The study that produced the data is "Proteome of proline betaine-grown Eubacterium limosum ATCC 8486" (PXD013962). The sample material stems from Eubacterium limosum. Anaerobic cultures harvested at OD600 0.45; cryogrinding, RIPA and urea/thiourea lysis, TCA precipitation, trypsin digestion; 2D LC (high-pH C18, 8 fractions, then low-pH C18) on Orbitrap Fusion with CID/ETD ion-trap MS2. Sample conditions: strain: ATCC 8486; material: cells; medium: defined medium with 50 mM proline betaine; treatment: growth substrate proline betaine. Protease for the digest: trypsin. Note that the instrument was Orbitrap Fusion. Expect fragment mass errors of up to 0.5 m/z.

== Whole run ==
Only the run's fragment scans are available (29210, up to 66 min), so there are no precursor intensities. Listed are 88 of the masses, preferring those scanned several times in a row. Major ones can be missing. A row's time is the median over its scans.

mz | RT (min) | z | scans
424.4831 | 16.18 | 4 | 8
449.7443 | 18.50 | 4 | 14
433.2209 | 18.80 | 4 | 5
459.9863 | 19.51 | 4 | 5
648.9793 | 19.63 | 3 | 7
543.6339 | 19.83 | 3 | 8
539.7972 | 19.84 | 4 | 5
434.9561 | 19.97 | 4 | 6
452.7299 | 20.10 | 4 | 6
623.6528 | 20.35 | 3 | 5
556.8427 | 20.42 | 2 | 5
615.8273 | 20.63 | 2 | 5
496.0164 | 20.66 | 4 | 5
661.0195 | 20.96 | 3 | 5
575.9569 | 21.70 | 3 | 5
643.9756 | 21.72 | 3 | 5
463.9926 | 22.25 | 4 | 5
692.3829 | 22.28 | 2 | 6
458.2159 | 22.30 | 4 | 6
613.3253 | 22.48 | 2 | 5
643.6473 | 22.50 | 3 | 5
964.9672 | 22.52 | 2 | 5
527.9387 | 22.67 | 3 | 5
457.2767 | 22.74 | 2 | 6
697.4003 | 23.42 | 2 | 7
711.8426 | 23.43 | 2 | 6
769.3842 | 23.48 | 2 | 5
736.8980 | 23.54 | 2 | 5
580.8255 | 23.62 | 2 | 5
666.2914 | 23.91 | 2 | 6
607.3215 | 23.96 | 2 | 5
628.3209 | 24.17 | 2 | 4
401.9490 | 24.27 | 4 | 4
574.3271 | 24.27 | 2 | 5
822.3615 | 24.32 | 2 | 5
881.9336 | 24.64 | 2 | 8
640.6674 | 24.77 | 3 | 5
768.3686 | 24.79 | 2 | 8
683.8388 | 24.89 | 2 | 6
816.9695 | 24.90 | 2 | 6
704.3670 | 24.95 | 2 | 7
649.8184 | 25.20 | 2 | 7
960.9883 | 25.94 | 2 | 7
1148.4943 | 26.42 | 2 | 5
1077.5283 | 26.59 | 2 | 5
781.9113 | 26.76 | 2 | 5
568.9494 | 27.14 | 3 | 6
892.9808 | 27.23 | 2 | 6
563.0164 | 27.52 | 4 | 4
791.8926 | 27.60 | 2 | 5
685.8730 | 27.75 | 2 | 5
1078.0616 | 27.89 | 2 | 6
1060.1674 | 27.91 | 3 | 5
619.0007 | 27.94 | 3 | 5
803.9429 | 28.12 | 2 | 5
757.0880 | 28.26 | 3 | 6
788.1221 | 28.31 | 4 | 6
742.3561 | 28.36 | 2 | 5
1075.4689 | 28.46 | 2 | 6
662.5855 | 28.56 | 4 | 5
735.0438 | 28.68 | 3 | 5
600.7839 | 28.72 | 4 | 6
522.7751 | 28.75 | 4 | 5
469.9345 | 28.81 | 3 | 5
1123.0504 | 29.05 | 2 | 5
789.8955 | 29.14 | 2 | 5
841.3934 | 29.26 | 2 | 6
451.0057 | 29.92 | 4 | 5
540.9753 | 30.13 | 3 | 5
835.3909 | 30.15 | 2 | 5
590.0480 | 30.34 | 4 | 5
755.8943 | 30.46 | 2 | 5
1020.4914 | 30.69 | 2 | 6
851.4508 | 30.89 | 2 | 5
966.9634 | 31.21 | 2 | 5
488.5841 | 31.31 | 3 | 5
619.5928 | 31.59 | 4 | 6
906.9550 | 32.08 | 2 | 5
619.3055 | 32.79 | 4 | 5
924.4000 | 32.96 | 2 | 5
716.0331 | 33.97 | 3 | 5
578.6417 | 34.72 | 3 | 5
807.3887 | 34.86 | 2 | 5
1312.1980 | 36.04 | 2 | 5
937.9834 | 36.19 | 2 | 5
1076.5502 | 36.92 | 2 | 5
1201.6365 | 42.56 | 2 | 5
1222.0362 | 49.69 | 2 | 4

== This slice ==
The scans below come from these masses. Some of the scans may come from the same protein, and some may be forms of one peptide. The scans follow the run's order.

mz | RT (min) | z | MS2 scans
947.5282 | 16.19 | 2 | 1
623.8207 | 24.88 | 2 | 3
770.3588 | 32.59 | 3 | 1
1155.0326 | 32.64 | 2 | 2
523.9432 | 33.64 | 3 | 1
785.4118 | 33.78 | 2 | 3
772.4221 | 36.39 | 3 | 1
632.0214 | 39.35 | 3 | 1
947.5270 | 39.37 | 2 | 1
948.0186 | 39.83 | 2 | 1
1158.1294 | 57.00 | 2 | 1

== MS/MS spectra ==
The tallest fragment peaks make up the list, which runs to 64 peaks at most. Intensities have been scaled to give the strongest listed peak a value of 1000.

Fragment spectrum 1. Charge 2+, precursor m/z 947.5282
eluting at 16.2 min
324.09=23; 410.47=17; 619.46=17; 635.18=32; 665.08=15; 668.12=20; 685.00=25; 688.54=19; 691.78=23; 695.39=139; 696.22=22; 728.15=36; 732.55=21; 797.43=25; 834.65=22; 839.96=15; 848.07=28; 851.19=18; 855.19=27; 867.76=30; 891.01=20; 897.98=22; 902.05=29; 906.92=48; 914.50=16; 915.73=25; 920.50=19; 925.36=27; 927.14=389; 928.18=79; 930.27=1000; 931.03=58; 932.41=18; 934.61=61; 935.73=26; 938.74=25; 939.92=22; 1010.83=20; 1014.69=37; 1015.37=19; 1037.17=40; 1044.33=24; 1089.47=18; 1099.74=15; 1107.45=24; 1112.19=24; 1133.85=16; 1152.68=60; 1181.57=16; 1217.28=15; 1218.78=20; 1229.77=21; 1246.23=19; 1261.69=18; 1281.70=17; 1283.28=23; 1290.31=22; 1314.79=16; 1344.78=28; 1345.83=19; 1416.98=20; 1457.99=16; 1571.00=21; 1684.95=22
Putative IDs:
1. IPLIIDNTFATPYLFR	0.90
From: O-acetylhomoserine aminocarboxypropyltransferase (B2M23_03855, A0AAC9QSA2)
Explained peaks:
695.39,y5
867.76,y7
1014.69,y8
1229.77,y10
1344.78,y11
1571.00,y13
938.74,precursor-H2O²⁺
696.22,y5 M+1
1345.83,y11 M+1

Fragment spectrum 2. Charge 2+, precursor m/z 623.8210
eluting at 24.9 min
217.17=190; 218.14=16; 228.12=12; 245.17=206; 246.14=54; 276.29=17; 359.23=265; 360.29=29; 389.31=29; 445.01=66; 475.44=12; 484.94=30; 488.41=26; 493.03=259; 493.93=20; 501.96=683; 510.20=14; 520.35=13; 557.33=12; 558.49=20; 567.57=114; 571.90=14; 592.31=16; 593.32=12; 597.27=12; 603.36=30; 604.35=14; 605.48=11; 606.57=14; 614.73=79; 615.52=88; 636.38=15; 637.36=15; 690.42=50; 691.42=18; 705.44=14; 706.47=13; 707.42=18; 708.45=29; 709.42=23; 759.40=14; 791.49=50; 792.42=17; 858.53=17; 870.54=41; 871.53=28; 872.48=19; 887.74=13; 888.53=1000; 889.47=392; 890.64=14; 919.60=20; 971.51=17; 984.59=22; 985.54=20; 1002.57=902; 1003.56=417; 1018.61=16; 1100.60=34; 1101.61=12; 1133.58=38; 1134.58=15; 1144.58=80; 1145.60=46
Putative IDs:
1. IMNPTSDVLEK	0.99
From: O-acetylhomoserine aminocarboxypropyltransferase (B2M23_03855, A0AAC9QSA2)
Explained peaks:
389.31,y3
488.41,y4
603.36,y5
690.42,y6
791.49,y7
888.53,y8
445.01,y8²⁺
1002.57,y9
501.96,y9²⁺
1133.58,y10
567.57,y10²⁺
245.17,b2
359.23,b3
1100.60,b10
870.54,y8-H2O
984.59,y9-H2O
493.03,y9-H2O²⁺
217.17,a2
360.29,b3 M+1
604.35,y5 M+1
691.42,y6 M+1
792.42,y7 M+1
889.47,y8 M+1
1003.56,y9 M+1
1101.61,b10 M+1
1134.58,y10 M+1

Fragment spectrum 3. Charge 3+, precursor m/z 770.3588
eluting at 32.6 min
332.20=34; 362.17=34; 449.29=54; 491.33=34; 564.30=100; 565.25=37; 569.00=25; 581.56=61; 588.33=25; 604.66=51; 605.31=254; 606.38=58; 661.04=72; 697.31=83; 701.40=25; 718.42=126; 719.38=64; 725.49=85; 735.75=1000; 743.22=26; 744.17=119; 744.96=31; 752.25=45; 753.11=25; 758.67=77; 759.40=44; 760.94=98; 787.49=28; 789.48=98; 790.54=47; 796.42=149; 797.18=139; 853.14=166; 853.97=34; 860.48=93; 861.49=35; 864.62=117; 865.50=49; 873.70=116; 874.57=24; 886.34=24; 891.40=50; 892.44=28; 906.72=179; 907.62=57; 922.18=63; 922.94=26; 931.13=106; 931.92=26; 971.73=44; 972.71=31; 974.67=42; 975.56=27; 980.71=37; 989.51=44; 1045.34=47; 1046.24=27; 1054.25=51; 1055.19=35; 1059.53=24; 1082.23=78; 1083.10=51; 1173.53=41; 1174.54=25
Putative IDs:
1. TTFVDPDDPANFEAAINENTK	0.99
From: O-acetylhomoserine aminocarboxypropyltransferase (B2M23_03855, A0AAC9QSA2)
Explained peaks:
362.17,y3
491.33,y4
605.31,y5
718.42,y6
789.48,y7
860.48,y8
989.51,y9
569.00,y10²⁺
873.70,y16²⁺
931.13,y17²⁺
449.29,b4
564.30,b5
891.40,b8
1059.53,b10
1173.53,b11
725.49,b13²⁺
760.94,b14²⁺
796.42,b15²⁺
853.14,b16²⁺
588.33,y5-NH3
864.62,y16-H2O²⁺
332.20,b3-H2O
565.25,b5 M+1
606.38,y5 M+1
719.38,y6 M+1
790.54,y7 M+1
861.49,y8 M+1
892.44,b8 M+1
1174.54,b11 M+1

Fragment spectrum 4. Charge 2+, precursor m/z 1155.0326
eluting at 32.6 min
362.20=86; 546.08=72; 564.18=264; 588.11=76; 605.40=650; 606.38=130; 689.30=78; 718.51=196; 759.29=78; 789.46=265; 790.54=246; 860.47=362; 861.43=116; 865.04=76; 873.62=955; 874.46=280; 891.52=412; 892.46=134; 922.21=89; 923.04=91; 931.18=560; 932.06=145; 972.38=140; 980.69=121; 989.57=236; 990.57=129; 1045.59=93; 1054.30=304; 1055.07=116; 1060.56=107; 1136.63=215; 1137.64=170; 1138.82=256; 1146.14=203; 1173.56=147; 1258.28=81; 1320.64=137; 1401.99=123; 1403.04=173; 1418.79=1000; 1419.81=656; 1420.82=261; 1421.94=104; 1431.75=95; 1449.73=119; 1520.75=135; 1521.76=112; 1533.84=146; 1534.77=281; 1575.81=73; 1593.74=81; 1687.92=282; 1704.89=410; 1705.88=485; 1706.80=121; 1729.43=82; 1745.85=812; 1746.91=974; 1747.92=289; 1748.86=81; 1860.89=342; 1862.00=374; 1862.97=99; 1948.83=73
The same neutral mass as scan 3, in a different charge state and at about the same time. Shared peaks include scan 3's y3, y5, y6, y7, y8, y9, y16²⁺ and y17²⁺.
Putative IDs:
1. TTFVDPDDPANFEAAINENTK	0.99
From: O-acetylhomoserine aminocarboxypropyltransferase (B2M23_03855, A0AAC9QSA2)
Explained peaks:
362.20,y3
605.40,y5
718.51,y6
789.46,y7
860.47,y8
989.57,y9
1136.63,y10
1418.79,y13
1533.84,y14
1745.85,y16
873.62,y16²⁺
1860.89,y17
931.18,y17²⁺
980.69,y18²⁺
1054.30,y19²⁺
891.52,b8
1173.56,b11
1320.64,b12
1449.73,b13
1520.75,b14
1704.89,b16
922.21,y17-H2O²⁺
1431.75,b13-H2O
1146.14,precursor-H2O²⁺
606.38,y5 M+1
861.43,y8 M+1
892.46,b8 M+1
990.57,y9 M+1
1137.64,y10 M+1
1419.81,y13 M+1
1521.76,b14 M+1
1705.88,b16 M+1
1746.91,y16 M+1
1862.00,y17 M+1

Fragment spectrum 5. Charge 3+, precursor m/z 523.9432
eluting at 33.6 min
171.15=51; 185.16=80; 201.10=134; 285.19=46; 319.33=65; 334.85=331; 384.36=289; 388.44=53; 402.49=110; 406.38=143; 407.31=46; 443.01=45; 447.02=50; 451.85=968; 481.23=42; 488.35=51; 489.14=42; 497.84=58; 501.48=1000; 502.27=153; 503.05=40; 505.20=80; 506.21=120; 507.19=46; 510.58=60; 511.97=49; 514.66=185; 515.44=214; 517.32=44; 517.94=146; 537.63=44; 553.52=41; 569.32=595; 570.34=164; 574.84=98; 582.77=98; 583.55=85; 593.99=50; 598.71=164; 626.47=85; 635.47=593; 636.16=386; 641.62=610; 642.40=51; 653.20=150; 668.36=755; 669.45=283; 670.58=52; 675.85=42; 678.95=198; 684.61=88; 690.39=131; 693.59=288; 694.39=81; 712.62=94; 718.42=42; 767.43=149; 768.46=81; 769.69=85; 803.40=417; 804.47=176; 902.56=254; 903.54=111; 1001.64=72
Putative IDs:
1. ALDFGADIVVYSATK	0.99
From: O-acetylhomoserine aminocarboxypropyltransferase (B2M23_03855, A0AAC9QSA2)
Explained peaks:
319.33,y3
406.38,y4
569.32,y5
285.19,y5²⁺
668.36,y6
334.85,y6²⁺
767.43,y7
384.36,y7²⁺
636.16,y12²⁺
693.59,y13²⁺
185.16,b2
690.39,b7
803.40,b8
402.49,b8²⁺
902.56,b9
451.85,b9²⁺
1001.64,b10
501.48,b10²⁺
582.77,b11²⁺
626.47,b12²⁺
712.62,b14²⁺
517.94,precursor-H2O³⁺
407.31,y4 M+1
570.34,y5 M+1
669.45,y6 M+1
768.46,y7 M+1
804.47,b8 M+1
903.54,b9 M+1

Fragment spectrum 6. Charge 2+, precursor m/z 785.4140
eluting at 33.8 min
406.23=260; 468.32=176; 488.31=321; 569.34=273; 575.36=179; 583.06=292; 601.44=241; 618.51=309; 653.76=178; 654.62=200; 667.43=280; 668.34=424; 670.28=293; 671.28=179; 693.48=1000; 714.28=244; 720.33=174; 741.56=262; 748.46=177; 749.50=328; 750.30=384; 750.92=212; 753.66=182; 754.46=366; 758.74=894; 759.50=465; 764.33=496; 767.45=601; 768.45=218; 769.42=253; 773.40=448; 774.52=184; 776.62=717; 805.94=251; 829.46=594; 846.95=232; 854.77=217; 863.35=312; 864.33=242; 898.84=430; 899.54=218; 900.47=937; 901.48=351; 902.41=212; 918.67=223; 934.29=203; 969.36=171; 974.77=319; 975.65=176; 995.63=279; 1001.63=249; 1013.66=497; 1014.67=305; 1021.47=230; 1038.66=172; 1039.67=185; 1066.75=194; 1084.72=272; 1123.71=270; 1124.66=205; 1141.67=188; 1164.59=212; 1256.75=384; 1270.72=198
Same neutral mass as scan 5, in a different charge state and at about the same time. Recurring here: that scan's b10, y4, y5, y6, y7 and y13²⁺.
Putative IDs:
1. ALDFGADIVVYSATK	0.99
From: O-acetylhomoserine aminocarboxypropyltransferase (B2M23_03855, A0AAC9QSA2)
Explained peaks:
406.23,y4
569.34,y5
668.34,y6
767.45,y7
995.63,y9
1066.75,y10
1123.71,y11
1270.72,y12
693.48,y13²⁺
575.36,b6
1001.63,b10
1164.59,b11
776.62,precursor-H2O²⁺
768.45,y7 M+1
1124.66,y11 M+1

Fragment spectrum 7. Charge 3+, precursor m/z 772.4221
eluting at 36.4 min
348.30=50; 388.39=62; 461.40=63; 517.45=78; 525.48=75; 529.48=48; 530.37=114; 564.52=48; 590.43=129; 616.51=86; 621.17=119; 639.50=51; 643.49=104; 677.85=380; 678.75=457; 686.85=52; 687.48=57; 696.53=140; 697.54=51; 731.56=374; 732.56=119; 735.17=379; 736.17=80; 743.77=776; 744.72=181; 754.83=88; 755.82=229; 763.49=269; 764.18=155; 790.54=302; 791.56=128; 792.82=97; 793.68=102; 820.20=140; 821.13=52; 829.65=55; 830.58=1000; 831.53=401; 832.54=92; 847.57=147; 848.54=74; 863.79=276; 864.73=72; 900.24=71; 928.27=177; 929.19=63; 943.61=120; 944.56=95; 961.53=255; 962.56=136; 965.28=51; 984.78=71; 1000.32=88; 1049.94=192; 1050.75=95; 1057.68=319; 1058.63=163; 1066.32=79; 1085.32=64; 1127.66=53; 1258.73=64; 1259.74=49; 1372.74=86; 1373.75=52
Putative IDs:
1. AIYIESLGNPSINIVDVEAVAK	0.99
From: O-acetylhomoserine aminocarboxypropyltransferase (B2M23_03855, A0AAC9QSA2)
Explained peaks:
388.39,y4
517.45,y5
616.51,y6
731.56,y7
830.58,y8
943.61,y9
1057.68,y10
529.48,y10²⁺
735.17,y14²⁺
763.49,y15²⁺
820.20,y16²⁺
863.79,y17²⁺
928.27,y18²⁺
984.78,y19²⁺
1066.32,y20²⁺
348.30,b3
461.40,b4
590.43,b5
790.54,b7
847.57,b8
961.53,b9
1258.73,b12
1372.74,b13
686.85,b13²⁺
743.77,b14²⁺
900.24,b17²⁺
1000.32,b19²⁺
1049.94,b20²⁺
1085.32,b21²⁺
1127.66,b11-H2O
564.52,b11-H2O²⁺
621.17,b12-H2O²⁺ or y12-NH3²⁺
677.85,y13²⁺ or b13-H2O²⁺
732.56,y7 M+1
791.56,b7 M+1
831.53,y8 M+1
848.54,b8 M+1
962.56,b9 M+1
1259.74,b12 M+1
1373.75,b13 M+1

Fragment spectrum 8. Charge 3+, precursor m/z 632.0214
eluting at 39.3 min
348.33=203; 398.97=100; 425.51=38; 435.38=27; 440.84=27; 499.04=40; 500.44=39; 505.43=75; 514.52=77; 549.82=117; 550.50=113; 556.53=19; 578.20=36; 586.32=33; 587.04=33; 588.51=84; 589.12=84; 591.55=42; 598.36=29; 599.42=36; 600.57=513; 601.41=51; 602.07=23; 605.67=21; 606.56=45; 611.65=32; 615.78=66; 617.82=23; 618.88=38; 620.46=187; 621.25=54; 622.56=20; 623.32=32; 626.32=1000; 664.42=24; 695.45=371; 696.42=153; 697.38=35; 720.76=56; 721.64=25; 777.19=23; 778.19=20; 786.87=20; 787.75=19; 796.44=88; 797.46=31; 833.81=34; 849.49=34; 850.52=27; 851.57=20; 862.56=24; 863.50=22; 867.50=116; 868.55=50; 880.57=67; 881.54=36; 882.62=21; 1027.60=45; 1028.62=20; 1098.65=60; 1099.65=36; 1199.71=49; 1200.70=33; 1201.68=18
Putative IDs:
1. IPLIIDNTFATPYLFR	0.99
From: O-acetylhomoserine aminocarboxypropyltransferase (B2M23_03855, A0AAC9QSA2)
Explained peaks:
435.38,y3
598.36,y4
695.45,y5
348.33,y5²⁺
796.44,y6
398.97,y6²⁺
867.50,y7
550.50,b5
880.57,b8
440.84,b8²⁺
1027.60,b9
1098.65,b10
1199.71,b11
600.57,b11²⁺
849.49,y7-H2O
862.56,b8-H2O
626.32,precursor-H2O³⁺
696.42,y5 M+1
797.46,y6 M+1
868.55,y7 M+1
881.54,b8 M+1
1028.62,b9 M+1
1099.65,b10 M+1
1200.70,b11 M+1

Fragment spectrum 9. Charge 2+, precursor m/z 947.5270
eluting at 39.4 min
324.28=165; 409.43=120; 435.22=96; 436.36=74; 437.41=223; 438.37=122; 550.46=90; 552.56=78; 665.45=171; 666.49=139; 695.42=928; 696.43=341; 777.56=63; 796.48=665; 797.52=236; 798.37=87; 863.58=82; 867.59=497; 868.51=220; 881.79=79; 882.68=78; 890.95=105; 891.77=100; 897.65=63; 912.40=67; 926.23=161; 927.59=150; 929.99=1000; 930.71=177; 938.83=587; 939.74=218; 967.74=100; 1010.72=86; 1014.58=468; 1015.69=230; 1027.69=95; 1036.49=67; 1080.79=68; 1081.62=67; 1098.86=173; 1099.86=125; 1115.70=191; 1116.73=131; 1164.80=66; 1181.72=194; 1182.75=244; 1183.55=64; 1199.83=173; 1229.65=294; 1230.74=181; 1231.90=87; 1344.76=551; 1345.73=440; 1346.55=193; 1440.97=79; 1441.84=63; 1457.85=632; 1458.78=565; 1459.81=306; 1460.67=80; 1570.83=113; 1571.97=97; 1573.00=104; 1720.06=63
The same precursor as scan 1, but 23 min later. Recurring here: scan 1's y5, y7, y8, y10, y11 and y13.
Putative IDs:
1. IPLIIDNTFATPYLFR	0.99
From: O-acetylhomoserine aminocarboxypropyltransferase (B2M23_03855, A0AAC9QSA2)
Explained peaks:
435.22,y3
695.42,y5
796.48,y6
867.59,y7
1014.58,y8
1115.70,y9
1229.65,y10
1344.76,y11
1457.85,y12
1570.83,y13
324.28,b3
437.41,b4
550.46,b5
665.45,b6
1027.69,b9
1199.83,b11
1573.00,b14
1720.06,b15
863.58,b8-NH3
1010.72,b9-NH3
1080.79,b10-H2O
1181.72,b11-H2O
1182.75,b11-NH3
409.43,a4
938.83,precursor-H2O²⁺
696.43,y5 M+1
797.52,y6 M+1
868.51,y7 M+1
1015.69,y8 M+1
1116.73,y9 M+1
1230.74,y10 M+1
1345.73,y11 M+1
1458.78,y12 M+1
1571.97,y13 M+1

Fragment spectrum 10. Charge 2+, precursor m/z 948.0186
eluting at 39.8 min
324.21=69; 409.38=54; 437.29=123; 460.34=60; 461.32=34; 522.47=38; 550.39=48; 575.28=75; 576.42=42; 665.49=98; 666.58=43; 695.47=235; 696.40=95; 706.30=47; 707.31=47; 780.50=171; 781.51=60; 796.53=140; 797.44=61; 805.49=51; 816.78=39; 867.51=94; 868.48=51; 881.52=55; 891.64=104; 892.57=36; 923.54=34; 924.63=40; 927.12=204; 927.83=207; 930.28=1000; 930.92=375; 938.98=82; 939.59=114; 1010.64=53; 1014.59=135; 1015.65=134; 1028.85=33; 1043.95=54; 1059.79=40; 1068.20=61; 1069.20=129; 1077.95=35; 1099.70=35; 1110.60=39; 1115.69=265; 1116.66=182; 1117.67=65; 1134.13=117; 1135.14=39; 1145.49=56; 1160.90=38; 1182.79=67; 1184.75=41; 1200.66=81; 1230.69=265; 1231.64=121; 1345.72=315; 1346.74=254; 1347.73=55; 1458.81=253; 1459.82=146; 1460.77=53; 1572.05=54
Against scan 8, this peptide measures about 0.98 Da heavier. Recurring here: scan 8's b5, y5, y6 and y7.
Putative IDs:
1. IPLIIDN[+0.9840]TFATPYLFR	0.98
From: O-acetylhomoserine aminocarboxypropyltransferase (B2M23_03855, A0AAC9QSA2)
Explained peaks:
695.47,y5
796.53,y6
867.51,y7
1014.59,y8
1115.69,y9
1230.69,y10
1345.72,y11
1458.81,y12
891.64,y15²⁺
324.21,b3
437.29,b4
550.39,b5
665.49,b6
780.50,b7
881.52,b8
1099.70,b10
1200.66,b11
1010.64,b9-H2O
1182.79,b11-H2O
409.38,a4
522.47,a5
938.98,precursor-H2O²⁺
666.58,b6 M+1
696.40,y5 M+1
781.51,b7 M+1
797.44,y6 M+1
868.48,y7 M+1
1116.66,y9 M+1
1231.64,y10 M+1
1346.74,y11 M+1
1459.82,y12 M+1

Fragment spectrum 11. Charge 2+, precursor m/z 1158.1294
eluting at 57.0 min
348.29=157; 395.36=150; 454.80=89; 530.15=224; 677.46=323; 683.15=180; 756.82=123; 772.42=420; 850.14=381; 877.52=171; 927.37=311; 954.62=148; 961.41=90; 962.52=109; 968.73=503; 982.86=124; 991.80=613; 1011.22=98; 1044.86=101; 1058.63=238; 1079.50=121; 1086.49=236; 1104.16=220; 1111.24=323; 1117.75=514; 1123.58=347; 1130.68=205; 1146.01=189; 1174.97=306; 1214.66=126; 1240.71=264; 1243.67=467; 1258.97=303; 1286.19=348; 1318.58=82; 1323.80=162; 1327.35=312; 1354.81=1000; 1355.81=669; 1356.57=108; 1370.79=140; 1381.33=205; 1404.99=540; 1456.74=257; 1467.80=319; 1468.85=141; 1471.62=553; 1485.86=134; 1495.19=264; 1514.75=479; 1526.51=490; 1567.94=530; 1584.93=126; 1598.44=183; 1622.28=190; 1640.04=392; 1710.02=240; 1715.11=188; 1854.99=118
The same neutral mass as scan 7, in a different charge state, but 21 min later. The peaks in common include that scan's b3, b9 and b12.
Putative IDs:
1. AIYIESLGNPSINIVDVEAVAK	0.90
From: O-acetylhomoserine aminocarboxypropyltransferase (B2M23_03855, A0AAC9QSA2)
Explained peaks:
1354.81,y13
1854.99,y18
348.29,b3
677.46,b6
961.41,b9
1058.63,b10
1258.97,b12
1485.86,b14
1584.93,b15
772.42,b7-H2O
1467.80,b14-H2O
1567.94,b15-NH3
1240.71,b12-H2O or y12-NH3
1355.81,y13 M+1

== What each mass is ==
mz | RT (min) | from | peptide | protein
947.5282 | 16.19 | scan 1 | IPLIIDNTFATPYLFR | O-acetylhomoserine aminocarboxypropyltransferase (A0AAC9QSA2)
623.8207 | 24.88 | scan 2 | IMNPTSDVLEK | O-acetylhomoserine aminocarboxypropyltransferase (A0AAC9QSA2)
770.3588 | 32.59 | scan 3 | TTFVDPDDPANFEAAINENTK | O-acetylhomoserine aminocarboxypropyltransferase (A0AAC9QSA2)
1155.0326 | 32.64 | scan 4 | TTFVDPDDPANFEAAINENTK | O-acetylhomoserine aminocarboxypropyltransferase (A0AAC9QSA2)
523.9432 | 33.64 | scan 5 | ALDFGADIVVYSATK | O-acetylhomoserine aminocarboxypropyltransferase (A0AAC9QSA2)
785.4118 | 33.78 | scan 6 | ALDFGADIVVYSATK | O-acetylhomoserine aminocarboxypropyltransferase (A0AAC9QSA2)
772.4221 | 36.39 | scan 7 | AIYIESLGNPSINIVDVEAVAK | O-acetylhomoserine aminocarboxypropyltransferase (A0AAC9QSA2)
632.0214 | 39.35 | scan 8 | IPLIIDNTFATPYLFR | O-acetylhomoserine aminocarboxypropyltransferase (A0AAC9QSA2)
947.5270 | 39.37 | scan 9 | IPLIIDNTFATPYLFR | O-acetylhomoserine aminocarboxypropyltransferase (A0AAC9QSA2)
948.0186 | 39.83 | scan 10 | IPLIIDN[+0.9840]TFATPYLFR | O-acetylhomoserine aminocarboxypropyltransferase (A0AAC9QSA2)
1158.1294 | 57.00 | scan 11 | AIYIESLGNPSINIVDVEAVAK | O-acetylhomoserine aminocarboxypropyltransferase (A0AAC9QSA2)

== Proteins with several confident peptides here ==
- Scans 1, 2, 3, 4, 5, 6, 7, 8, 9, 10 and 11: 5 peptides of O-acetylhomoserine aminocarboxypropyltransferase (B2M23_03855, A0AAC9QSA2). These scans cover residues 60-70, 130-172 and 179-209 of its 429 residues.